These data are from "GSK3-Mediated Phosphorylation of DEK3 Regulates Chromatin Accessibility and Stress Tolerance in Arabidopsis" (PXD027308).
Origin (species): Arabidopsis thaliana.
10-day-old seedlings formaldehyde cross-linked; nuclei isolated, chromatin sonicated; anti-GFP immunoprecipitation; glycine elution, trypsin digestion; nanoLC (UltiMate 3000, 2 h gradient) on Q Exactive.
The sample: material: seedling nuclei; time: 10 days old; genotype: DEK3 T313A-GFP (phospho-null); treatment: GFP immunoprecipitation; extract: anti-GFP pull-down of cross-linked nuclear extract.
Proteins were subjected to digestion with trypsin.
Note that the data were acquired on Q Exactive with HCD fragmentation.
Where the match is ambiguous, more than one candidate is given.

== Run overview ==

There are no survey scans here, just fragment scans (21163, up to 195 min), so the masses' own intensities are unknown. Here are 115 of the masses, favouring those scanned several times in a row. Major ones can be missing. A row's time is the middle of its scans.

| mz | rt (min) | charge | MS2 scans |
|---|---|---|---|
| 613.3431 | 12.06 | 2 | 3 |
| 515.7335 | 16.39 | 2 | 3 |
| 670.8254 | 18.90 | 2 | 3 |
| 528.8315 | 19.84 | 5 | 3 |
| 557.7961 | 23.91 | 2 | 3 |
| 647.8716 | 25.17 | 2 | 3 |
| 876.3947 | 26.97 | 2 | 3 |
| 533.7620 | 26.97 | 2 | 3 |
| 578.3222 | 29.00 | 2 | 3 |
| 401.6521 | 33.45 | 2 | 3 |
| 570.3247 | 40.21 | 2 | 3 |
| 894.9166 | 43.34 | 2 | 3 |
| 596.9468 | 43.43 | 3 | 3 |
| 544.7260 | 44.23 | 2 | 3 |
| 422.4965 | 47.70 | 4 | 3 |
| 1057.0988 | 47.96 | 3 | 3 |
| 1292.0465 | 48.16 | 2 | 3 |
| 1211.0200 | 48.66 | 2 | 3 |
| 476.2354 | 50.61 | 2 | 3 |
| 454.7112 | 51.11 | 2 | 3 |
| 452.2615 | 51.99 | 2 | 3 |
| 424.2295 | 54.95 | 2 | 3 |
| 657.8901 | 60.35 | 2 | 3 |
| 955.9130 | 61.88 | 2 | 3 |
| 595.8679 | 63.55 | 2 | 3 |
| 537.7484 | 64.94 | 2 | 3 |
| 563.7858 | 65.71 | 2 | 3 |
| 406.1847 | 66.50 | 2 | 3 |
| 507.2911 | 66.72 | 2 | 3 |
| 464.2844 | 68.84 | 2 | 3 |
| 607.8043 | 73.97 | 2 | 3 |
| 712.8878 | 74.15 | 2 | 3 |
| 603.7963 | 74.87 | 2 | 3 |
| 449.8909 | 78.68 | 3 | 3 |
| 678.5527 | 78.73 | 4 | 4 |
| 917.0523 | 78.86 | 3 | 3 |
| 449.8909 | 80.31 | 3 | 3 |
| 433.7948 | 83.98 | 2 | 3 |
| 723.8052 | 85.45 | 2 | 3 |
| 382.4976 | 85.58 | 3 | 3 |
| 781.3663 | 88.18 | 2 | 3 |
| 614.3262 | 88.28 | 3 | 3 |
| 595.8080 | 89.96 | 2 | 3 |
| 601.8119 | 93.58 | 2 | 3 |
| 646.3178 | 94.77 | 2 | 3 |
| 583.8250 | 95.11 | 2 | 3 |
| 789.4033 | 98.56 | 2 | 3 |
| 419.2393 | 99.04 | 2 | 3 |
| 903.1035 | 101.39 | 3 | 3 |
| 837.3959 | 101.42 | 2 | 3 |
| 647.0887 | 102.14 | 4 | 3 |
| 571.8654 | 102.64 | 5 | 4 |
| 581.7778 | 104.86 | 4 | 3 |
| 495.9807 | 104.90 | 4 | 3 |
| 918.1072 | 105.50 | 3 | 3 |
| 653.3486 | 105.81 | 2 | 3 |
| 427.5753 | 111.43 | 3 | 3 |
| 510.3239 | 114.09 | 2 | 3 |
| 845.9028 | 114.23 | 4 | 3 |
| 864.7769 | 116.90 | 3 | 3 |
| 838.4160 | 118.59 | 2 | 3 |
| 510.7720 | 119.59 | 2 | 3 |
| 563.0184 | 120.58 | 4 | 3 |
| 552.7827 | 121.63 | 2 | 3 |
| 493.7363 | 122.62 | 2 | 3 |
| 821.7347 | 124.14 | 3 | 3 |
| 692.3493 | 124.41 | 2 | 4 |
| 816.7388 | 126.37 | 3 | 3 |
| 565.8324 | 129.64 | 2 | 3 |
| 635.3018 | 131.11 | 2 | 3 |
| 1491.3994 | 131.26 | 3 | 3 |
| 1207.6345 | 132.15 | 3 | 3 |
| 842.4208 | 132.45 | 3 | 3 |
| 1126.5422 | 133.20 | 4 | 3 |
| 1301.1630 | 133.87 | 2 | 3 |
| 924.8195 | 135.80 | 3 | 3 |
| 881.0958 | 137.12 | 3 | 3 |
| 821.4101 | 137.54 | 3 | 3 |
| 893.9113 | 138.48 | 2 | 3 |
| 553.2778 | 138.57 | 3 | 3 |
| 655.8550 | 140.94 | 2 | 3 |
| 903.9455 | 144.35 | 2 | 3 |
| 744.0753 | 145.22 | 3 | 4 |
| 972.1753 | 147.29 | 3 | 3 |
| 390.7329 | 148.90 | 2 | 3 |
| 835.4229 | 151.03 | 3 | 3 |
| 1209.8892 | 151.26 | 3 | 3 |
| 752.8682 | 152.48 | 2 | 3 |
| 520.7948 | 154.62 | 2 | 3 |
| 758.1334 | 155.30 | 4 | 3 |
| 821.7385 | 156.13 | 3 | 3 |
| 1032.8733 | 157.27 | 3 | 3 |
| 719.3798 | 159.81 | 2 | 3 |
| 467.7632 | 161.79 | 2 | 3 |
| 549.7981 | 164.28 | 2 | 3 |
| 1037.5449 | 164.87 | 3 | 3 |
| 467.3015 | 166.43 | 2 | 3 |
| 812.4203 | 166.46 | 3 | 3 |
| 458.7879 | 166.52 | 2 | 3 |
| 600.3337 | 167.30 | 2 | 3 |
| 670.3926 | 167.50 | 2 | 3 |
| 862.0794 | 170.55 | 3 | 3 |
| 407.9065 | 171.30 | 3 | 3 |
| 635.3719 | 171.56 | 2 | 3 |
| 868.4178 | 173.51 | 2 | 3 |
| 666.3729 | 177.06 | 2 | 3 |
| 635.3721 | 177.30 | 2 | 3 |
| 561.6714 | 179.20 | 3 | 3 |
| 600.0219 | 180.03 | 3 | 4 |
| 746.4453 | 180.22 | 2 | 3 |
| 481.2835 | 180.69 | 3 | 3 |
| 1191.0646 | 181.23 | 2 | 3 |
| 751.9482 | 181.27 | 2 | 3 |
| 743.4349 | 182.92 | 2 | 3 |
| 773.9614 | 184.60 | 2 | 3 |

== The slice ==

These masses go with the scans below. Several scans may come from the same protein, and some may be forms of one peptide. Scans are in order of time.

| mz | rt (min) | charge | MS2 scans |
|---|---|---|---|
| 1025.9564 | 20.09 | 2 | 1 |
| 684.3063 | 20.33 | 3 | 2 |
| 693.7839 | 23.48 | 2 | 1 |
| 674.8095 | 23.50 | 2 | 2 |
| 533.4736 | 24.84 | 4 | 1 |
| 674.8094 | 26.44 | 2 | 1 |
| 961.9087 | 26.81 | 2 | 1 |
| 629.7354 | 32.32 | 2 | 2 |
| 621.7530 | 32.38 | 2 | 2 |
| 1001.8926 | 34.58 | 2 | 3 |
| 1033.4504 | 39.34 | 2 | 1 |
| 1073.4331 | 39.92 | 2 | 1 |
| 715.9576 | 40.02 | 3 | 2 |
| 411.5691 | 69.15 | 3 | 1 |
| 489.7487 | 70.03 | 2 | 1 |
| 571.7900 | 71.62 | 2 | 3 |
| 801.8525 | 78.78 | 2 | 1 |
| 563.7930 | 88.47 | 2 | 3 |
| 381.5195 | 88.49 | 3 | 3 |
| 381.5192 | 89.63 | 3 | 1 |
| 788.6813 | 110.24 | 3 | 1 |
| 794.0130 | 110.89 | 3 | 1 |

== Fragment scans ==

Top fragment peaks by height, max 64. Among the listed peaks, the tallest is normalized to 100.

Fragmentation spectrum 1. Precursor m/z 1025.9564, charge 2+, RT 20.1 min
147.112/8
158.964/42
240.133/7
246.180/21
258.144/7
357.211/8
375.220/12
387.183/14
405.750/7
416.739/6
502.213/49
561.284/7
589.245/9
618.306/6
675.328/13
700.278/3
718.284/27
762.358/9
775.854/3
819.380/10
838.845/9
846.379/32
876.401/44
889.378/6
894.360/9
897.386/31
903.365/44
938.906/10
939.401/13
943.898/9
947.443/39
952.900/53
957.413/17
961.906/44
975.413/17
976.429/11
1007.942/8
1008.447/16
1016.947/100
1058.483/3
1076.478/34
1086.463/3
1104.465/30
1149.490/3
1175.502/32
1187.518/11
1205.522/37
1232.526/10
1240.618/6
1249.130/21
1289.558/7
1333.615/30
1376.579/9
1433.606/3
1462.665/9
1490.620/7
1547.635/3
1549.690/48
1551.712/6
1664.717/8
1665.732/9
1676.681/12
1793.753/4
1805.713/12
Proposed peptides:
* KEEDSEKEEAGGSGGGEEVK	0.99
Peak annotations: 1016.95 p-H2O++, 952.90 b19++, 502.21 b4+, 1549.69 y16+, 876.40 y10+, 903.37 b18++, 961.91 y19++, 947.44 y11+, 1205.52 y13+, 1076.48 y12+, 846.38 b7+, 1175.50 b10+, 897.39 y18++, 1104.47 b9+, 1333.62 y14+, 718.28 b6+, 246.18 y2+, 975.41 b8+, 957.41 b8-H2O+, 387.18 b3+, 675.33 y7+, 1805.71 b18+, 1676.68 b17+, 375.22 y3+, 1187.52 y13-H2O+, 1232.53 b11+, 819.38 y9+, 762.36 y8+, 1665.73 y17+ iso1, 1462.67 y15+, 1376.58 b13+, 943.90 b19-H2O++, 589.25 b5+, 894.36 b18-H2O++, 838.85 b17++, 147.11 y1+, 1664.72 y17+, 357.21 y3-H2O+, 240.13 b2-H2O+, 561.28 y5+, 1490.62 b15+, 258.14 b2+, 618.31 y6+, 1793.75 y18+, 1433.61 b14+, 1086.46 b9-H2O+, 1547.64 b16+, 700.28 b6-H2O+

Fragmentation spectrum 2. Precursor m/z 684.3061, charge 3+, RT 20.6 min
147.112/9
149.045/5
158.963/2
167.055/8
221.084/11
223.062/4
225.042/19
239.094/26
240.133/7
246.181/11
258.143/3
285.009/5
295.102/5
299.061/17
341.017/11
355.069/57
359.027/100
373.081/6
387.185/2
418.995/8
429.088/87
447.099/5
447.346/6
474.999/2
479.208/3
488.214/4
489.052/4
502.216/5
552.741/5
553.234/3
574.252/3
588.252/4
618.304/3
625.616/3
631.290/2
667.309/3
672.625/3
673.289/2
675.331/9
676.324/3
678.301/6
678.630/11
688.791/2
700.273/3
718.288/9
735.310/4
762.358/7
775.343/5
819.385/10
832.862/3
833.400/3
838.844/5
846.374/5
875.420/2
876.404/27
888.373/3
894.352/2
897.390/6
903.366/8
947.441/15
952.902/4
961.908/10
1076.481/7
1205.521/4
The same neutral mass as scan 1, in a different charge state and at about the same time. Shared peaks include scan 1's y8+, y9+, y10+, y11+, y12+, y13+, y18++ and y19++.
Proposed peptides:
* KEEDSEKEEAGGSGGGEEVK	0.99
Peak annotations: 876.40 y10+, 947.44 y11+, 678.63 p-NH3+++, 246.18 y2+, 819.39 y9+, 961.91 y19++, 147.11 y1+, 675.33 y7+, 718.29 b6+, 903.37 b18++, 1076.48 y12+, 240.13 b2-H2O+, 762.36 y8+, 897.39 y18++, 678.30 p-H2O+++, 552.74 b9++, 775.34 y16++, 838.84 b17++, 502.22 b4+, 846.37 b7+, 952.90 b19++, 588.25 b10++, 488.21 b8++, 1205.52 y13+, 618.30 y6+, 479.21 b8-H2O++, 888.37 y18-H2O++, 700.27 b6-H2O+, 832.86 y17++, 667.31 y14++, 258.14 b2+, 387.19 b3+, 688.79 b13++, 894.35 b18-H2O++

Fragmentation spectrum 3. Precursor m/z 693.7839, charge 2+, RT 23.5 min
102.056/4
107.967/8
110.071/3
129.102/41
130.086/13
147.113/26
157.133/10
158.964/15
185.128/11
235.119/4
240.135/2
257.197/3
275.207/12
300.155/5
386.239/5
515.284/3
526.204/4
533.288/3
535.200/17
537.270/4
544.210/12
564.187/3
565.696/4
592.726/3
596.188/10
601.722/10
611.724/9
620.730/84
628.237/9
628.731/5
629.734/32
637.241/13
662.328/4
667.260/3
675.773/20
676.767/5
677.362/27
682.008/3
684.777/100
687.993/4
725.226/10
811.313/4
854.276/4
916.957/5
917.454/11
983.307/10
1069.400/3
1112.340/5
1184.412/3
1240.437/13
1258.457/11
Proposed peptides:
* LADEEEEEEKK, carrying a calcium ion in place of two protons (+37.947 Da) at an undetermined site	0.90
Peak annotations: 684.78 p-H2O++, 620.73 b10++, 129.10 y1-H2O+, 147.11 y1+, 535.20 y8-H2O++, 130.09 y1-NH3+, 637.24 y10++, 1240.44 b10+, 544.21 y8++, 275.21 y2+, 185.13 b2+, 983.31 b8+, 596.19 b5+, 157.13 a2+, 725.23 b6+, 601.72 y9++, 611.72 b10-H2O++, 628.24 y10-H2O++, 300.16 b3+, 386.24 y3-H2O+, 1112.34 b9+, 628.73 y10-NH3++, 662.33 y5+, 854.28 b7+, 102.06 Imm-E, 592.73 y9-H2O++, 1184.41 y9-H2O+, 257.20 y2-H2O+, 533.29 y4+, 1069.40 y8-H2O+, 515.28 y4-H2O+

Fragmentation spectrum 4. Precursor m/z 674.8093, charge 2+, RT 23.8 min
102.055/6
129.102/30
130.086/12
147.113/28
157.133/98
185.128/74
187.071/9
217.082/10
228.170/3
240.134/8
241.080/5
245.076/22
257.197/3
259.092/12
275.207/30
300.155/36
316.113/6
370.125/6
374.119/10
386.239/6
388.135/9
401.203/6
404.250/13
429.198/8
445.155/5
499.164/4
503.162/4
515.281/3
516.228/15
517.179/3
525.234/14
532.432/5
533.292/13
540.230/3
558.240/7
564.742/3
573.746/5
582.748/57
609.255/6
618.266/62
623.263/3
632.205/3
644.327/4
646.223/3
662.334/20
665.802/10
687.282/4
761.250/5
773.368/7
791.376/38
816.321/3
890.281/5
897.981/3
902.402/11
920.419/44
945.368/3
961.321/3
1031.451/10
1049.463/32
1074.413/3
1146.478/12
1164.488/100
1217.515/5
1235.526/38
Compared with scan 3, this peptide measures about 37.95 Da lighter. Recurring here: scan 3's b2+, b3+, y1+, y2+, y4+ and y5+. Moved by the same mass: scan 3's b5+ to 558.24, b6+ to 687.28, b7+ to 816.32, b8+ to 945.37, b9+ to 1074.41.
Proposed peptides:
* LADEEEEEEKK	0.99
Peak annotations: 1164.49 y9+, 157.13 a2+, 185.13 b2+, 618.27 y10++, 582.75 y9++, 920.42 y7+, 1235.53 y10+, 791.38 y6+, 300.16 b3+, 1049.46 y8+, 275.21 y2+, 129.10 y1-H2O+, 147.11 y1+, 245.08 internal DE, 662.33 y5+, 516.23 y8-H2O++, 525.23 y8++, 533.29 y4+, 404.25 y3+, 130.09 y1-NH3+, 259.09 internal EE, 1146.48 y9-H2O+, 902.40 y7-H2O+, 374.12 internal DEE, 665.80 p-H2O++, 217.08 internal DE-CO, 1031.45 y8-H2O+, 187.07 internal AD, 388.14 internal EEE, 429.20 b4+, 773.37 y6-H2O+, 558.24 b5+, 609.26 y10-H2O++, 401.20 a4+, 370.13 internal EEE-H2O, 386.24 y3-H2O+, 316.11 internal ADE, 102.06 Imm-E, 445.16 internal ADEE, 573.75 y9-H2O++, 1217.52 y10-H2O+, 241.08 internal EE-H2O, 644.33 y5-H2O+, 687.28 b6+, 503.16 internal DEEE, 515.28 y4-H2O+, 257.20 y2-H2O+, 517.18 internal EEEE, 1074.41 b9+, 945.37 b8+, 816.32 b7+, 540.23 b5-H2O+

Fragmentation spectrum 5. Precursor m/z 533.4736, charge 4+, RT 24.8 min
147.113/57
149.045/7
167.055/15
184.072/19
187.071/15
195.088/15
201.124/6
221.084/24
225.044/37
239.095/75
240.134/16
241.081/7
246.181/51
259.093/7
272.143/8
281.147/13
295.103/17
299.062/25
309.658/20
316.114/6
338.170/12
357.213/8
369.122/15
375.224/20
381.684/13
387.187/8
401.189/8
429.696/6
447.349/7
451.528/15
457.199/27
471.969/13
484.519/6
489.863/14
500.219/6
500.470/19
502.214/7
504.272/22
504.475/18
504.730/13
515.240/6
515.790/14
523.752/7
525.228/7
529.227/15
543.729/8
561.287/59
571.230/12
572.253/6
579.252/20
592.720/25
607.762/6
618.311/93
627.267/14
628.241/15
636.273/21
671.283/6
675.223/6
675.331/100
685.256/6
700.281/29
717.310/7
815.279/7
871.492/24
Relative to scan 1, the neutral mass is about 79.97 Da heavier. Shared peaks include scan 1's b3+, b4+, y1+, y2+, y3+, y5+, y6+ and y7+.
Proposed peptides:
* KEEDS(+79.97)EKEEAGGSGGGEEVK	0.98
Peak annotations: 675.33 y7+, 618.31 y6+, 561.29 y5+, 147.11 y1+, 246.18 y2+, 700.28 b6-H3PO4+, 592.72 b9++, 504.27 y4+, 636.27 b12-H3PO4++, 579.25 b10-H3PO4++, 309.66 y6++, 375.22 y3+, 240.13 b2-H2O+, 628.24 b10++, 187.07 internal GE, 381.68 y8++, 281.15 y5++, 338.17 y7++, 571.23 b5-H3PO4+, 357.21 y3-H2O+, 543.73 b9-H3PO4++, 401.19 y9-H2O++, 272.14 y5-H2O++, 387.19 b3+, 241.08 internal EE-H2O, 502.21 b4+, 259.09 internal EE, 316.11 internal GEE, 429.70 y10-H2O++, 685.26 b12++, 607.76 b11-H3PO4++

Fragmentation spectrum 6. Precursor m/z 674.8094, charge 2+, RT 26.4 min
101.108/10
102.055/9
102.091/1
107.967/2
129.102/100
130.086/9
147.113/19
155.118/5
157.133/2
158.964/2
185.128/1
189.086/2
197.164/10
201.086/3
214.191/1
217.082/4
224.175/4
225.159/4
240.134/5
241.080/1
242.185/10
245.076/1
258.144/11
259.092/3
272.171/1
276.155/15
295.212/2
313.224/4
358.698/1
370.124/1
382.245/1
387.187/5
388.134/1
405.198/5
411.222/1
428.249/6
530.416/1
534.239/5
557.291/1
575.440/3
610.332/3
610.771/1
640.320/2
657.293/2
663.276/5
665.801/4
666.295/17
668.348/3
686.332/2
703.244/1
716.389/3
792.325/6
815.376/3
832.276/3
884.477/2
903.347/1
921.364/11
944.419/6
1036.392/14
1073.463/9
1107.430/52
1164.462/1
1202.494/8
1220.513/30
Proposed peptides:
* KLADEEEEEEK	0.99
Peak annotations: 129.10 y1-H2O+, 1107.43 y9+, 1220.51 y10+, 147.11 y1+, 666.30 p-NH3++, 276.16 y2+, 1036.39 y8+, 921.36 y7+, 258.14 y2-H2O+, 101.11 a1+, 242.19 b2+, 1073.46 b9+, 130.09 y1-NH3+, 102.06 Imm-E, 1202.49 b10+, 428.25 b4+, 944.42 b8+, 792.33 y6+, 534.24 y4+, 663.28 y5+, 387.19 y3-H2O+, 405.20 y3+, 217.08 internal DE-CO, 224.18 b2-H2O+, 665.80 p-H2O++, 313.22 b3+, 225.16 b2-NH3+, 815.38 b7+, 259.09 internal EE, 295.21 b3-H2O+, 686.33 b6+, 157.13 internal LA-CO, 245.08 internal DE, 557.29 b5+, 388.13 internal EEE, 241.08 internal EE-H2O, 185.13 internal LA, 903.35 y7-H2O+, 370.12 internal EEE-H2O, 214.19 a2+, 411.22 b4-NH3+

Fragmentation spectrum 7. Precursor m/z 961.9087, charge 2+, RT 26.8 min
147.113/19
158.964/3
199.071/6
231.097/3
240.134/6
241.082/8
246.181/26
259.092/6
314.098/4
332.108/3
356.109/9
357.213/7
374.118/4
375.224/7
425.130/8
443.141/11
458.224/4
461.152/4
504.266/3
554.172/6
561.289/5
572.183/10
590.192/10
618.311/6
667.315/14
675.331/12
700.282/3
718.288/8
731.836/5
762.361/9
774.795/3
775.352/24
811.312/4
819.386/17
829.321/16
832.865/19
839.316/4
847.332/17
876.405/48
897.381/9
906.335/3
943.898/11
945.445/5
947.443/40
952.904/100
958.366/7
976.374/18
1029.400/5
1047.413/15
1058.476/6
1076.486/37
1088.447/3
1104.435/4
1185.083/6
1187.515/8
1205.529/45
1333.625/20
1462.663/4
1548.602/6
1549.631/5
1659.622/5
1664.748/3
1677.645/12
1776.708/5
Relative to scan 2, this peptide measures about 128.09 Da lighter. The peaks in common include scan 2's y10+, y11+, y12+, y13+, y14++, y16++, y17++ and y18++. Moved by the same mass, divided by the ion's charge: that scan's b3+ to 259.09 (b2+ here), b4+ to 374.12 (b3+ here), b6+ to 590.19 (b5+ here), b7+ to 718.29 (b6+ here), b17++ to 774.80 (b16++ here).
Proposed peptides:
* EEDSEKEEAGGSGGGEEVK	0.99
Peak annotations: 952.90 p-H2O++, 876.41 y10+, 1205.53 y13+, 947.44 y11+, 1076.49 y12+, 246.18 y2+, 775.35 y16++, 1333.63 y14+, 832.87 y17++, 147.11 y1+, 976.37 b8+, 847.33 b7+, 819.39 y9+, 829.32 b7-H2O+, 1047.41 b9+, 667.32 y14++, 675.33 y7+, 1677.65 b17+, 443.14 b4-H2O+, 572.18 b5-H2O+, 590.19 b5+, 897.38 y18++, 356.11 b3-H2O+, 762.36 y8+, 718.29 b6+, 1187.52 y13-H2O+, 241.08 b2-H2O+, 357.21 y3-H2O+, 375.22 y3+, 958.37 b8-H2O+, 259.09 b2+, 618.31 y6+, 1548.60 b16+, 1058.48 y12-H2O+, 1029.40 b9-H2O+, 1776.71 b18+, 561.29 y5+, 731.84 y15++, 1659.62 b17-H2O+, 1104.44 b10+, 1462.66 y15+, 374.12 b3+, 314.10 internal EDS-H2O, 839.32 b17++, 461.15 b4+, 458.22 internal KEEA, 504.27 y4+, 231.10 a2+, 700.28 b6-H2O+, 774.80 b16++, 332.11 internal EDS

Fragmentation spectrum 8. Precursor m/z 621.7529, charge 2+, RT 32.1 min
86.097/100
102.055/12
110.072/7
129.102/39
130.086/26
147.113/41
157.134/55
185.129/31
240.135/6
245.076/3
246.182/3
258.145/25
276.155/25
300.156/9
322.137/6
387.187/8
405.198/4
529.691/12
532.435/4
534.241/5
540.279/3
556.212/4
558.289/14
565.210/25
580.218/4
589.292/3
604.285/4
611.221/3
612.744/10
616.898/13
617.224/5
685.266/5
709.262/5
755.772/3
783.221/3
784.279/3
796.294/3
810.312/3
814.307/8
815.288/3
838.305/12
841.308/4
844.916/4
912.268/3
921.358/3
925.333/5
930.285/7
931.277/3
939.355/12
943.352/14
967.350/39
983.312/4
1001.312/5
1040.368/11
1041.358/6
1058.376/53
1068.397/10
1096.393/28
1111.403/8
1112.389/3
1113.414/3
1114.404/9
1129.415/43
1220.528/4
Against scan 4, this peptide measures about 106.11 Da lighter. Shared peaks include scan 4's b2+, b3+ and y1+. Shifted by that mass, divided by the ion's charge: scan 4's y7+ to 814.31 (y6+ here), y8+ to 943.35 (y7+ here), y9+ to 1058.38 (y8+ here), y9++ to 529.69 (y8++ here), y10+ to 1129.42 (y9+ here).
Proposed peptides:
* LADEEEEEEK and a sodium ion in place of a proton (+21.982 Da), position not fixed by the fragments	0.90
Peak annotations: 86.10 Imm-L/I, 157.13 a2+, 1058.38 y8+, 1129.42 y9+, 147.11 y1+, 129.10 y1-H2O+, 967.35 b8+, 185.13 b2+, 1096.39 b9+, 130.09 y1-NH3+, 276.16 y2+, 258.15 y2-H2O+, 565.21 y9++, 943.35 y7+, 529.69 y8++, 838.31 b7+, 102.06 Imm-E, 939.36 a8+, 1040.37 y8-H2O+, 1068.40 a9+, 612.74 p-H2O++, 300.16 b3+, 1111.40 y9-H2O+, 814.31 y6+, 387.19 y3-H2O+, 1041.36 y8-NH3+, 534.24 y4+, 925.33 y7-H2O+, 709.26 b6+, 405.20 y3+, 580.22 b5+, 1112.39 y9-NH3+, 245.08 internal DE, 796.29 y6-H2O+, 810.31 a7+

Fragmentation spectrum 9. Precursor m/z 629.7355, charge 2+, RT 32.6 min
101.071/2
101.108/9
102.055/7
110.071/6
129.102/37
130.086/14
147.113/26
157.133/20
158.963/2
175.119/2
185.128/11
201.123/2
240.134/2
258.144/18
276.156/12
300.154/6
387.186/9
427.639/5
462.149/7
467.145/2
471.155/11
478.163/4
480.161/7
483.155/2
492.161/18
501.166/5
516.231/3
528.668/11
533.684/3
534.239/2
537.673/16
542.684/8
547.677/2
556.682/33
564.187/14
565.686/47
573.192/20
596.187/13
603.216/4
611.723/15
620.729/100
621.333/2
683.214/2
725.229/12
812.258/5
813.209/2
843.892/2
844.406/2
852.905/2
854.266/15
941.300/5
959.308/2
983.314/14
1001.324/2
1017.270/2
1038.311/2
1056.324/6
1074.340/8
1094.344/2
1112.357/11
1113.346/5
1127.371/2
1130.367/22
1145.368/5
Compared with scan 3, the neutral mass is about 128.10 Da lighter. Shared peaks include scan 3's b2+, b3+, b5+, b6+, b7+, b8+, b9+ and y1+. Moved by the same mass, divided by the ion's charge: scan 3's y5+ to 534.24 (y4+ here), y8++ to 480.16 (y7++ here), y9++ to 537.67 (y8++ here), y10++ to 573.19 (y9++ here).
Proposed peptides:
* LADEEEEEEK and a calcium ion in place of two protons (+37.947 Da), position not fixed by the fragments	0.90
Peak annotations: 620.73 p-H2O++, 129.10 y1-H2O+, 147.11 y1+, 157.13 a2+, 573.19 y9++, 258.14 y2-H2O+, 537.67 y8++, 854.27 b7+, 564.19 y9-H2O++, 983.31 b8+, 130.09 y1-NH3+, 596.19 b5+, 276.16 y2+, 725.23 b6+, 185.13 b2+, 528.67 y8-H2O++, 471.16 y7-H2O++, 1112.36 b9+, 387.19 y3-H2O+, 101.11 Imm-K, 1074.34 y8+, 480.16 y7++, 102.06 Imm-E, 300.15 b3+, 1056.32 y8-H2O+, 941.30 y7-H2O+, 1145.37 y9+, 516.23 y4-H2O+, 1127.37 y9-H2O+, 1094.34 b9-H2O+, 467.15 b4+, 959.31 y7+, 534.24 y4+

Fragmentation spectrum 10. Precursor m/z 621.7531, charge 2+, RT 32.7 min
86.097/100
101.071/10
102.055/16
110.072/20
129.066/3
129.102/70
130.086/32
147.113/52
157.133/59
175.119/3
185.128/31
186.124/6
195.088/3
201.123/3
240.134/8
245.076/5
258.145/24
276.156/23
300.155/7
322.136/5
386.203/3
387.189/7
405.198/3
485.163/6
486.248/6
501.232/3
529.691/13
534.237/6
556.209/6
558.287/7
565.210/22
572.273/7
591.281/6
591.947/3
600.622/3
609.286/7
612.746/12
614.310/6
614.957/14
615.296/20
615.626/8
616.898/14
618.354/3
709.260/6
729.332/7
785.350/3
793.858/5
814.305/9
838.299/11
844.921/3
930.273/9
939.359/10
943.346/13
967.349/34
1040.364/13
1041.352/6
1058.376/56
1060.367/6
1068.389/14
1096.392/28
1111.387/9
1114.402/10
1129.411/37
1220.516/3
The same precursor as scan 8. A modification may sit on another residue here, which would move the fragments between the two sites. Recurring here: scan 8's y3+, y4+, y6+, y7+, y8+, y8++, y9+ and y9++.
Proposed peptides:
* LADEEEEEEK, carrying a sodium ion in place of a proton (+21.982 Da) at an undetermined site	0.90
Peak annotations: 86.10 Imm-L/I, 129.10 y1-H2O+, 157.13 a2+, 1058.38 y8+, 147.11 y1+, 1129.41 y9+, 967.35 b8+, 130.09 y1-NH3+, 185.13 b2+, 1096.39 b9+, 258.15 y2-H2O+, 276.16 y2+, 565.21 y9++, 102.06 Imm-E, 1068.39 a9+, 529.69 y8++, 943.35 y7+, 1040.36 y8-H2O+, 612.75 p-H2O++, 838.30 b7+, 939.36 a8+, 814.31 y6+, 300.16 b3+, 387.19 y3-H2O+, 1041.35 y8-NH3+, 709.26 b6+, 534.24 y4+, 556.21 y9-H2O++, 245.08 internal DE, 405.20 y3+

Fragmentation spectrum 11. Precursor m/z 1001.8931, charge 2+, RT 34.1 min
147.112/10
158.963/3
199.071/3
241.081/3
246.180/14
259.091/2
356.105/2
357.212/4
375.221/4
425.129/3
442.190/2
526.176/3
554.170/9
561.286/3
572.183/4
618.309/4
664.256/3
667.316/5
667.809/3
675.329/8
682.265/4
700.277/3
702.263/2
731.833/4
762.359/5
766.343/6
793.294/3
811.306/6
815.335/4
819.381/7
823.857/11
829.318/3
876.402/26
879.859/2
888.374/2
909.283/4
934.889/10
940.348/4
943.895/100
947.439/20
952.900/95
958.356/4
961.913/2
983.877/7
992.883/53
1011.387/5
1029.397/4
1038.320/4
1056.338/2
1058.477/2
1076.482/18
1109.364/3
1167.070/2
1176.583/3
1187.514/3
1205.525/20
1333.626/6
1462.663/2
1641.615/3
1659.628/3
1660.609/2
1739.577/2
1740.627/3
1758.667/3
Compared with scan 7, the neutral mass is about 79.97 Da heavier. The peaks in common include scan 7's y10+, y11+, y12+, y13+, y14+, y14++, y15+ and y15++. Moved by the same mass, divided by the ion's charge: scan 7's b8+ to 1056.34, y16++ to 815.34.
Proposed peptides:
* EEDS(+79.97)EKEEAGGSGGGEEVK	0.99
Peak annotations: 952.90 p-H3PO4++, 992.88 p-H2O++, 876.40 y10+, 947.44 y11+, 1205.53 y13+, 1076.48 y12+, 246.18 y2+, 823.86 y17-H3PO4++, 147.11 y1+, 675.33 y7+, 819.38 y9+, 1333.63 y14+, 766.34 y16-H3PO4++, 762.36 y8+, 667.32 y14++, 815.34 y16++, 375.22 y3+, 909.28 b7-H2O+, 572.18 b5-H3PO4+, 731.83 y15++, 958.36 b8-H3PO4+, 1038.32 b8-H2O+, 357.21 y3-H2O+, 618.31 y6+, 1029.40 b9-H3PO4+, 1187.51 y13-H2O+, 829.32 b7-H3PO4+, 241.08 b2-H2O+, 700.28 b6-H3PO4+, 1659.63 b17-H3PO4+, 561.29 y5+, 1109.36 b9-H2O+, 1058.48 y12-H2O+, 888.37 y18-H3PO4++, 1739.58 b17-H2O+, 1462.66 y15+, 1056.34 b8+, 356.11 b3-H2O+, 259.09 b2+

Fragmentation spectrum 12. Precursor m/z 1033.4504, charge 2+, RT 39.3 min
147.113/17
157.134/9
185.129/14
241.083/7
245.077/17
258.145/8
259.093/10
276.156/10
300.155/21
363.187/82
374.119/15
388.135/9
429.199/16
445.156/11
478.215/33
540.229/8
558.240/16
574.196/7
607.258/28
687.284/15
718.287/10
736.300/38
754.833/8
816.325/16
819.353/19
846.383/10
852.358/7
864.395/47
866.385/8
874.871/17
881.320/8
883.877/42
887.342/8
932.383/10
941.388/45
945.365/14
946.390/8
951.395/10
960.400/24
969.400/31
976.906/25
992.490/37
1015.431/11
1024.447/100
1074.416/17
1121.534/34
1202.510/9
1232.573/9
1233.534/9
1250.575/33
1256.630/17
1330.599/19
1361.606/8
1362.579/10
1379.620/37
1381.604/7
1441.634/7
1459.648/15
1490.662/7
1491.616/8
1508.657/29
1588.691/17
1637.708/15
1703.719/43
Compared with scan 4, this peptide measures about 717.28 Da heavier. Recurring here: scan 4's b3+, b4+, b5+, b6+, b7+, b8+, b9+ and y1+. Shifted by that mass: that scan's y2+ to 992.49 (y8+ here), y3+ to 1121.53 (y9+ here), y4+ to 1250.58 (y10+ here), y5+ to 1379.62 (y11+ here), y6+ to 1508.66 (y12+ here).
Proposed peptides:
* LADEEEEEEKKEEDSEK	0.99
Peak annotations: 1024.45 p-H2O++, 363.19 y3+, 864.40 y7+, 941.39 y15++, 1703.72 b14+, 883.88 y14++, 736.30 y6+, 992.49 y8+, 1379.62 y11+, 1121.53 y9+, 1250.58 y10+, 478.22 y4+, 1508.66 y12+, 607.26 y5+, 976.91 y16++, 960.40 b16++, 300.16 b3+, 819.35 y13++, 1330.60 b11+, 874.87 y14-H2O++, 1074.42 b9+, 1588.69 b13+, 147.11 y1+, 245.08 internal DE, 558.24 b5+, 429.20 b4+, 816.33 b7+, 687.28 b6+, 1637.71 y13+, 1459.65 b12+, 374.12 internal DEE, 185.13 b2+, 945.37 b8+, 445.16 internal ADEE, 951.40 b16-H2O++, 259.09 internal EE, 276.16 y2+, 846.38 y7-H2O+, 718.29 y6-H2O+, 932.38 y15-H2O++, 1362.58 y11-NH3+, 1202.51 b10+, 157.13 a2+, 1232.57 y10-H2O+, 388.14 internal EEE, 754.83 y12++, 258.15 y2-H2O+, 1361.61 y11-H2O+, 540.23 b5-H2O+, 1490.66 y12-H2O+, 852.36 b14++, 1441.63 b12-H2O+, 241.08 internal EE-H2O

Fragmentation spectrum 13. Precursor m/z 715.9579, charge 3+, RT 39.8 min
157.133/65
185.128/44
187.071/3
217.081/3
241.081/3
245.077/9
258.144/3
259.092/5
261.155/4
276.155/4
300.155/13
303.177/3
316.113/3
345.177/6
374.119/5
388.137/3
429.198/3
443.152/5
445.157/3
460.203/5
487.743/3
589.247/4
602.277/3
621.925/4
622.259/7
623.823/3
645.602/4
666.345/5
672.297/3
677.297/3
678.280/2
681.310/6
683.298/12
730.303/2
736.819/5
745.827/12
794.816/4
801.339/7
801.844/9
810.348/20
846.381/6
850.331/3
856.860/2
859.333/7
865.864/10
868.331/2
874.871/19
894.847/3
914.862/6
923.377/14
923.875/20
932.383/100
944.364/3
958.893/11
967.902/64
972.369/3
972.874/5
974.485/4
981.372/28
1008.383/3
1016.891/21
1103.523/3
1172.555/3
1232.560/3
Compared with scan 12, this peptide measures about 79.97 Da heavier. Recurring here: that scan's b2+, b3+, b4+ and y2+. Shifted by that mass, divided by the ion's charge: that scan's y3+ to 443.15, y7+ to 944.36, y12++ to 794.82, y13++ to 859.33, y15++ to 981.37.
Proposed peptides:
* LADEEEEEEKKEEDS(+79.97)EK	0.98
Peak annotations: 932.38 y15-H3PO4++, 157.13 a2+, 967.90 y16-H3PO4++, 185.13 b2+, 981.37 y15++, 1016.89 y16++, 810.35 y13-H3PO4++, 874.87 y14-H3PO4++, 300.16 b3+, 745.83 y12-H3PO4++, 683.30 p-H3PO4+++, 245.08 internal DE, 859.33 y13++, 846.38 y7-H3PO4+, 681.31 y11-H3PO4++, 345.18 y3-H3PO4+, 914.86 y14-H2O++, 460.20 y4-H3PO4+, 259.09 internal EE, 374.12 internal DEE, 972.87 y15-H2O++ iso1, 443.15 y3+, 974.49 y8-H3PO4+, 794.82 y12++, 589.25 y5-H3PO4+, 276.16 y2+, 217.08 internal DE-CO, 1008.38 y16-NH3++, 187.07 internal AD, 1232.56 y10-H3PO4+, 445.16 internal ADEE, 944.36 y7+, 1103.52 y9-H3PO4+, 241.08 internal EE-H2O, 258.14 y2-H2O+, 850.33 y13-H2O++, 487.74 y8-H3PO4++, 972.37 y15-H2O++, 388.14 internal EEE, 316.11 internal ADE, 429.20 b4+

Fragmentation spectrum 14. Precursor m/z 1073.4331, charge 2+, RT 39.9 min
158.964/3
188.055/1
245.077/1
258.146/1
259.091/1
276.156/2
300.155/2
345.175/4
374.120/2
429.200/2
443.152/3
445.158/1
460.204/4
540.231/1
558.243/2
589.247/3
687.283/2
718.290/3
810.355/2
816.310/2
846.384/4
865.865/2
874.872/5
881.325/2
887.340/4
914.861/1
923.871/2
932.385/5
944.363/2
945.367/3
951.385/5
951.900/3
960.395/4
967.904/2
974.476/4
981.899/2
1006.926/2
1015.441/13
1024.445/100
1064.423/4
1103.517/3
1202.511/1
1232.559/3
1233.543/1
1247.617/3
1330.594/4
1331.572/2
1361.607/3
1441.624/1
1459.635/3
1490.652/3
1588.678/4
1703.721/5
Same neutral mass as scan 13, at another charge and at about the same time. Recurring here: that scan's b3+, b4+, y2+, y3+ and y7+.
Proposed peptides:
* LADEEEEEEKKEEDS(+79.97)EK	0.99
Peak annotations: 1024.45 p-H3PO4++, 874.87 y14-H3PO4++, 1703.72 b14+, 951.39 b16-H3PO4++, 932.39 y15-H3PO4++, 460.20 y4-H3PO4+, 345.18 y3-H3PO4+, 1330.59 b11+, 846.38 y7-H3PO4+, 974.48 y8-H3PO4+, 1588.68 b13+, 1064.42 p-H2O++, 443.15 y3+, 1490.65 y12-H3PO4+, 1103.52 y9-H3PO4+, 1361.61 y11-H3PO4+, 1459.64 b12+, 718.29 y6-H3PO4+, 1232.56 y10-H3PO4+, 945.37 b8+, 589.25 y5-H3PO4+, 300.16 b3+, 923.87 y14++, 944.36 y7+, 687.28 b6+, 810.36 y13-H3PO4++, 429.20 b4+, 816.31 b7+, 374.12 internal DEE, 967.90 y16-H3PO4++, 558.24 b5+, 276.16 y2+, 1441.62 b12-H2O+, 914.86 y14-H2O++, 1202.51 b10+, 245.08 internal DE, 259.09 internal EE, 258.15 y2-H2O+, 445.16 internal ADEE, 540.23 b5-H2O+

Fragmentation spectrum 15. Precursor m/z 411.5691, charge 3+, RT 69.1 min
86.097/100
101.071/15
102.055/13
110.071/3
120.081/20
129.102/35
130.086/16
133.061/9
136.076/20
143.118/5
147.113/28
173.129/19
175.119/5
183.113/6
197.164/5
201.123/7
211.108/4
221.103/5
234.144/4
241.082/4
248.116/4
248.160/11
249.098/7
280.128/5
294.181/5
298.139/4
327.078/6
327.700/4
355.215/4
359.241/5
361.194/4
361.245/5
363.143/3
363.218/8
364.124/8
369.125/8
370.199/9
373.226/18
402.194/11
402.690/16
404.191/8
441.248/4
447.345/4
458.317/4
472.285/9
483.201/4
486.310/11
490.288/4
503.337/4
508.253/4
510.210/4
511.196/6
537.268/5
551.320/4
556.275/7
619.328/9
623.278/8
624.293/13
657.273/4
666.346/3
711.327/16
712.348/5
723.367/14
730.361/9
Proposed peptides:
* KMIIQEELTK	0.99
Peak annotations: 86.10 Imm-L/I, 129.10 y1-H2O+, 147.11 y1+, 373.23 b3+, 130.09 y1-NH3+, 101.07 Imm-Q, 102.06 Imm-E, 248.16 y2+, 486.31 b4+, 730.36 y6-NH3+, 619.33 y5+, 361.25 y3+, 490.29 y4+, 355.22 b3-H2O+, 458.32 a4+

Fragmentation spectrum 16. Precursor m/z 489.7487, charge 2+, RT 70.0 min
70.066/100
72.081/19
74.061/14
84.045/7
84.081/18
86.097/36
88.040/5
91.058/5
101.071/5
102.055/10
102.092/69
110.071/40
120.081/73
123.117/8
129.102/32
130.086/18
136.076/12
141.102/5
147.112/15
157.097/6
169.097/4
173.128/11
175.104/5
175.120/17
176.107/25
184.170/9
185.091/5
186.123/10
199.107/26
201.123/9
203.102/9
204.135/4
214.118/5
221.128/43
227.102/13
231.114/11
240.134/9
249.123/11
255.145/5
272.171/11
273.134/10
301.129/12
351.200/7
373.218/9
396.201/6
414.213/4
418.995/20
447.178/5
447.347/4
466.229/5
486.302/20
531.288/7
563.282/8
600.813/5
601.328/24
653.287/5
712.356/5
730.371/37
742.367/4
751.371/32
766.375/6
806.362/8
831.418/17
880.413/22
Proposed peptides:
* FTEDLTPR	0.99
Peak annotations: 70.07 Imm-P, 120.08 Imm-F, 221.13 a2+, 730.37 y6+, 86.10 Imm-L/I, 199.11 internal TP, 601.33 y5+, 486.30 y4+, 831.42 y7+, 175.12 y1+, 74.06 Imm-T, 249.12 b2+, 272.17 y2+, 231.11 b2-H2O+, 102.06 Imm-E, 373.22 y3+, 84.05 Imm-E-H2O, 255.15 y2-NH3+, 712.36 y6-H2O+, 88.04 Imm-D

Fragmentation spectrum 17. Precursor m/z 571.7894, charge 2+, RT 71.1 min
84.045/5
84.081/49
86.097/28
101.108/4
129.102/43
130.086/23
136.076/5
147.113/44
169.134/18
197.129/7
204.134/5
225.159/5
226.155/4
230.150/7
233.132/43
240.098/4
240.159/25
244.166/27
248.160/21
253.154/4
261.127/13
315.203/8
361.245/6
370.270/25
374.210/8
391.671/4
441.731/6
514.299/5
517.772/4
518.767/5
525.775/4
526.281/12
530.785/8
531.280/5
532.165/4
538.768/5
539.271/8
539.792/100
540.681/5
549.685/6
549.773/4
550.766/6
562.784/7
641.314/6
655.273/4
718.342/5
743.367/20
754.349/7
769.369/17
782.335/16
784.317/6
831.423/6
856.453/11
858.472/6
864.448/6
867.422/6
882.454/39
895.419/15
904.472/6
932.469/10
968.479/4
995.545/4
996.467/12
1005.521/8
Compared with scan 15, the neutral mass is about 90.12 Da lighter. The peaks in common include scan 15's y1+, y2+ and y3+.
Proposed peptides:
* M(+15.99)IIQEELTK and a sodium ion in place of a proton (+21.982 Da), position not fixed by the fragments	0.90
Peak annotations: 539.79 p-CH4SO++, 84.08 Imm-K-NH3, 147.11 y1+, 233.13 a2+, 129.10 y1-H2O+, 882.45 y7+, 86.10 Imm-L/I, 130.09 y1-NH3+, 248.16 y2+, 769.37 y6+, 782.34 b6+, 895.42 b7+, 261.13 b2+, 996.47 b8+, 932.47 b8-CH4SO+, 374.21 b3+, 562.78 p-H2O++, 230.15 y2-H2O+, 197.13 b2-CH4SO+, 831.42 b7-CH4SO+, 867.42 a7+, 864.45 y7-H2O+, 441.73 y7++, 361.25 y3+, 641.31 y5+, 718.34 b6-CH4SO+, 84.05 Imm-E-H2O, 101.11 Imm-K, 968.48 a8+, 995.55 y8+

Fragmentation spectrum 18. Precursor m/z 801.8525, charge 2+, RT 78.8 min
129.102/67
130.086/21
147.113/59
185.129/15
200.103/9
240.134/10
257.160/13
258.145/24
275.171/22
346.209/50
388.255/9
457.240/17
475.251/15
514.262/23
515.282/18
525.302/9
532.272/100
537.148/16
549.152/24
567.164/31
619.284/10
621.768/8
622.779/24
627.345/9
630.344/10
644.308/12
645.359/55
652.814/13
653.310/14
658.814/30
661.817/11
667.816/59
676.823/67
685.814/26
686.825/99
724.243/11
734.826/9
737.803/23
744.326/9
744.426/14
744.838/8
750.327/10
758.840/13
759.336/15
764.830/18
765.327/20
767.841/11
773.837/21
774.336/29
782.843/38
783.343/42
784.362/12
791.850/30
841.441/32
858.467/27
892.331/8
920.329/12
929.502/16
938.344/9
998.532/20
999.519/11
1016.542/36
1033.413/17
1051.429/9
Proposed peptides: no reliable match

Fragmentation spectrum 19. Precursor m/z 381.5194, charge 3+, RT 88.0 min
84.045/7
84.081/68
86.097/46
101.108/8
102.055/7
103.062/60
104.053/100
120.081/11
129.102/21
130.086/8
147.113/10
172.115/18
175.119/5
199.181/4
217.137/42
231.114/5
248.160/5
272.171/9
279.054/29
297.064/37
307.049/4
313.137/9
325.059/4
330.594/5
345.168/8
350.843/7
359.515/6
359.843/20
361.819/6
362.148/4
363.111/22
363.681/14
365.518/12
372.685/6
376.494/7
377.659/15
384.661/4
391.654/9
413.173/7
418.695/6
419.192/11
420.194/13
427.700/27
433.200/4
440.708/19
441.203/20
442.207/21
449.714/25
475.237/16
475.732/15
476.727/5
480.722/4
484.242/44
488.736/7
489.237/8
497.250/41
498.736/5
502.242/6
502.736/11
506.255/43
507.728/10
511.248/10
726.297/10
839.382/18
Proposed peptides:
* MIIQEELTK, carrying a calcium ion in place of two protons (+37.947 Da) at an undetermined site	0.90
Peak annotations: 104.05 Imm-M, 84.08 Imm-K-NH3, 86.10 Imm-L/I, 506.26 y8++, 217.14 a2+, 497.25 y8-H2O++, 449.71 y7++, 129.10 y1-H2O+, 441.20 y7-NH3++, 440.71 y7-H2O++, 147.11 y1+, 101.11 Imm-K, 130.09 y1-NH3+, 102.06 Imm-E, 84.05 Imm-E-H2O, 248.16 y2+, 384.66 y6-NH3++

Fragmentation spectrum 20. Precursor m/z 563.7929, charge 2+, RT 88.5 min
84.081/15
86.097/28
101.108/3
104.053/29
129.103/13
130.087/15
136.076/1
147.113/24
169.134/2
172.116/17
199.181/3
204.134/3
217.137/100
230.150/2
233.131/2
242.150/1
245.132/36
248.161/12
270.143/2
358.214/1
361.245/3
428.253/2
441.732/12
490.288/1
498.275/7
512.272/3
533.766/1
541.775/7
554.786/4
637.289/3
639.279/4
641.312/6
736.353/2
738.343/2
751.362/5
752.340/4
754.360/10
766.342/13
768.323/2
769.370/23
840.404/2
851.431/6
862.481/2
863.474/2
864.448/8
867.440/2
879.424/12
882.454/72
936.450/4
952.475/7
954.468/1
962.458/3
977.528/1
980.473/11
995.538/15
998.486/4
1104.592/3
Compared with scan 17, this peptide measures about 15.99 Da lighter. Shared peaks include that scan's y1+, y2+, y3+, y5+, y6+, y7+, y7++ and y8+. Moved by the same mass: scan 17's b2+ to 245.13, b3+ to 358.21, b6+ to 766.34, b7+ to 879.42, b8+ to 980.47.
Proposed peptides:
* MIIQEELTK + a sodium ion in place of a proton (+21.982 Da) (site open)	0.90
Peak annotations: 217.14 a2+, 882.45 y7+, 245.13 b2+, 104.05 Imm-M, 86.10 Imm-L/I, 147.11 y1+, 769.37 y6+, 84.08 Imm-K-NH3, 130.09 y1-NH3+, 995.54 y8+, 766.34 b6+, 129.10 y1-H2O+, 441.73 y7++, 248.16 y2+, 879.42 b7+, 980.47 b8+, 864.45 y7-H2O+, 952.48 a8+, 498.28 y8++, 641.31 y5+, 851.43 a7+, 751.36 y6-H2O+, 554.79 p-H2O++, 752.34 y6-NH3+, 361.25 y3+, 962.46 b8-H2O+, 101.11 Imm-K, 230.15 y2-H2O+, 738.34 a6+, 242.15 internal IQ, 977.53 y8-H2O+, 358.21 b3+, 490.29 y4+

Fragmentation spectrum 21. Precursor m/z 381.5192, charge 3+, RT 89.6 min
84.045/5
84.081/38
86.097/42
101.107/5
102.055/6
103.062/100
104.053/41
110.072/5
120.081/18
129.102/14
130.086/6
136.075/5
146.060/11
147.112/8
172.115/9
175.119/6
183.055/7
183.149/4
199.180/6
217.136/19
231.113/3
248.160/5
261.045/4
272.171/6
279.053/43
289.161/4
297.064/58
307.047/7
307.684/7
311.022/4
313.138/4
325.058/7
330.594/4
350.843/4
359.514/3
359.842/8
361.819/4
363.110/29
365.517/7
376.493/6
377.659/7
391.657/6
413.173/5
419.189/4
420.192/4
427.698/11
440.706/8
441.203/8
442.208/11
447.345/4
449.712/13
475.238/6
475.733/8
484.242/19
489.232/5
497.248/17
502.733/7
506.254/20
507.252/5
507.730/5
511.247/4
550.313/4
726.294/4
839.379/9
Proposed peptides:
* MIIQEELTK with a calcium ion in place of two protons (+37.947 Da); the site is not settled	0.30
* something unlisted	0.70
Peak annotations: 86.10 Imm-L/I, 104.05 Imm-M, 84.08 Imm-K-NH3, 506.25 y8++, 217.14 a2+, 497.25 y8-H2O++, 129.10 y1-H2O+, 449.71 y7++, 441.20 y7-NH3++, 147.11 y1+, 440.71 y7-H2O++, 130.09 y1-NH3+, 102.06 Imm-E, 84.05 Imm-E-H2O, 101.11 Imm-K, 248.16 y2+

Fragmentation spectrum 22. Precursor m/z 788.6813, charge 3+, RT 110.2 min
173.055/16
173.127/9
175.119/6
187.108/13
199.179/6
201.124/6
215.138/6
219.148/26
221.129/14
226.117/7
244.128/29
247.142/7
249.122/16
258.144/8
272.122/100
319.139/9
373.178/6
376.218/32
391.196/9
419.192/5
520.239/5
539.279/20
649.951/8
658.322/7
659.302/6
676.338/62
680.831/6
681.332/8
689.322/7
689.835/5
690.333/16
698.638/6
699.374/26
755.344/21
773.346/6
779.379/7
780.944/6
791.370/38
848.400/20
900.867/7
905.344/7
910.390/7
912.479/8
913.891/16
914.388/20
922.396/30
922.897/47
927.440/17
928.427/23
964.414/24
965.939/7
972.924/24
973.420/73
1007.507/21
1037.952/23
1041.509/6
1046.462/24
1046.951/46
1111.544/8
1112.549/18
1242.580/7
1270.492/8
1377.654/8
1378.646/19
Proposed peptides:
* GDVFTC[+45.9877]SVMHEALHN[+0.9840]HYTQK	0.90
Peak annotations: 272.12 b3+, 973.42 y16++, 676.34 y5+, 922.90 y15++, 1046.95 y17++, 791.37 y6+, 376.22 y3+, 244.13 a3+, 219.15 internal VF-CO, 964.41 y16-H2O++, 1037.95 y17-H2O++, 928.43 y7+, 755.34 y12++, 914.39 y15-NH3++, 848.40 y14++, 539.28 y4+, 1378.65 y11+, 1112.55 y9+, 173.06 b2+, 249.12 internal FT, 913.89 y15-H2O++, 221.13 internal FT-CO, 187.11 internal SV, 391.20 a4+, 258.14 y2-NH3+, 681.33 y11-H2O++ iso1, 658.32 y5-H2O+, 247.14 internal VF, 1041.51 y8+, 773.35 y6-H2O+, 680.83 y11-H2O++, 520.24 b5+, 689.84 y11++, 419.19 b4+

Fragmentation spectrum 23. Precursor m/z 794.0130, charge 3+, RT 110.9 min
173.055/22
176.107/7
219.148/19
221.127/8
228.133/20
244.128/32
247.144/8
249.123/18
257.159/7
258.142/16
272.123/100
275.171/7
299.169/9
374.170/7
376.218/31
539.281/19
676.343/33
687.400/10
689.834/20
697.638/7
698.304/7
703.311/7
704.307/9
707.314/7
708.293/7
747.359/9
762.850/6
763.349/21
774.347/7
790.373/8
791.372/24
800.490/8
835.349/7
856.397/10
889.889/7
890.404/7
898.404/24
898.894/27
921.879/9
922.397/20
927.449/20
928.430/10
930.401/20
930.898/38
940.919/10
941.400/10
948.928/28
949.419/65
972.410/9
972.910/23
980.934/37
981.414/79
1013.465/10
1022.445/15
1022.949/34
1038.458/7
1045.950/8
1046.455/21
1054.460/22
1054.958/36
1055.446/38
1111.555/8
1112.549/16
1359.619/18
Relative to scan 22, this peptide measures about 16.00 Da heavier. Shared peaks include that scan's b3+, y3+, y4+, y5+, y6+, y7+, y9+ and y11++. Shifted by that mass, divided by the ion's charge: that scan's y12++ to 763.35, y14++ to 856.40, y15++ to 930.90, y16++ to 981.41, y17++ to 1054.96.
Proposed peptides:
* GDVFTC[+45.9877]SVM[+15.9949]HEALHN[+0.9840]HYTQK	0.90
Peak annotations: 272.12 b3+, 981.41 y16++, 949.42 y16-CH4SO++, 930.90 y15++, 1054.96 y17++, 1022.95 y17-CH4SO++, 676.34 y5+, 244.13 a3+, 376.22 y3+, 898.89 y15-CH4SO++, 791.37 y6+, 972.91 y16-NH3++, 173.06 b2+, 1046.46 y17-NH3++, 763.35 y12++, 922.40 y15-NH3++, 689.83 y11++, 219.15 internal VF-CO, 539.28 y4+, 249.12 internal FT, 1112.55 y9+, 258.14 y2-NH3+, 928.43 y7+, 856.40 y14++, 972.41 y16-H2O++, 921.88 y15-H2O++, 221.13 internal FT-CO, 1045.95 y17-H2O++, 247.14 internal VF, 774.35 y6-NH3+, 275.17 y2+, 257.16 y2-H2O+

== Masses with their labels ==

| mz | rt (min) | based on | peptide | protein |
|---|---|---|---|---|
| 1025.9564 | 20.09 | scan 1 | KEEDSEKEEAGGSGGGEEVK | DEK3 |
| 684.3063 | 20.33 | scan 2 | KEEDSEKEEAGGSGGGEEVK | DEK3 |
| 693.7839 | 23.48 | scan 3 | LADEEEEEEKK with a calcium ion in place of two protons (+37.947 Da); the site is not settled | DEK3 |
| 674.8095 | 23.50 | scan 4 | LADEEEEEEKK | DEK3 |
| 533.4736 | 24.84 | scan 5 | KEEDS(+79.97)EKEEAGGSGGGEEVK | DEK3 |
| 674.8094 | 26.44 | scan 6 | KLADEEEEEEK | DEK3 |
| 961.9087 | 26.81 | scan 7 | EEDSEKEEAGGSGGGEEVK | DEK3 |
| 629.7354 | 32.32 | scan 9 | LADEEEEEEK with a calcium ion in place of two protons (+37.947 Da); the site is not settled | DEK3 |
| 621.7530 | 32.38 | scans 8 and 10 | LADEEEEEEK with a sodium ion in place of a proton (+21.982 Da); the site is not settled | DEK3 |
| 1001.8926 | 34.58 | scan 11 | EEDS(+79.97)EKEEAGGSGGGEEVK | DEK3 |
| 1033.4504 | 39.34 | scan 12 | LADEEEEEEKKEEDSEK | DEK3 |
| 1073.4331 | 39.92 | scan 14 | LADEEEEEEKKEEDS(+79.97)EK | DEK3 |
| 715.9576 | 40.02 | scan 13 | LADEEEEEEKKEEDS(+79.97)EK | DEK3 |
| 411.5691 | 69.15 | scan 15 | KMIIQEELTK | DEK3 |
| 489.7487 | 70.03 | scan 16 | FTEDLTPR | DEK3 |
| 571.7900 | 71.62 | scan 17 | M(+15.99)IIQEELTK with a sodium ion in place of a proton (+21.982 Da) (unlocalised) | DEK3 |
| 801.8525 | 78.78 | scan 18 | no label | - |
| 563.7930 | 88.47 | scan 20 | MIIQEELTK plus a sodium ion in place of a proton (+21.982 Da), site not determined | DEK3 |
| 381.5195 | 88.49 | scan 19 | MIIQEELTK plus a calcium ion in place of two protons (+37.947 Da), site not determined | DEK3 |
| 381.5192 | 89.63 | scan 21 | MIIQEELTK and a calcium ion in place of two protons (+37.947 Da), position not fixed by the fragments (only a guess) | DEK3, if the peptide is right |
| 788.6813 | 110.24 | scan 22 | GDVFTC[+45.9877]SVMHEALHN[+0.9840]HYTQK | - |
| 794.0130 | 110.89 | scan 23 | GDVFTC[+45.9877]SVM[+15.9949]HEALHN[+0.9840]HYTQK | - |

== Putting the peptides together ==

- Scans 1, 2, 3, 4, 5, 6, 7, 8, 9, 10, 11, 12, 13, 14, 15, 16, 17, 19 and 20: 9 peptides of DEK domain-containing chromatin-associated protein 3 (DEK3, Q9SUA1). These scans cover residues 711-718 and 723-762 of its 763 residues. Scan 21 may belong here too.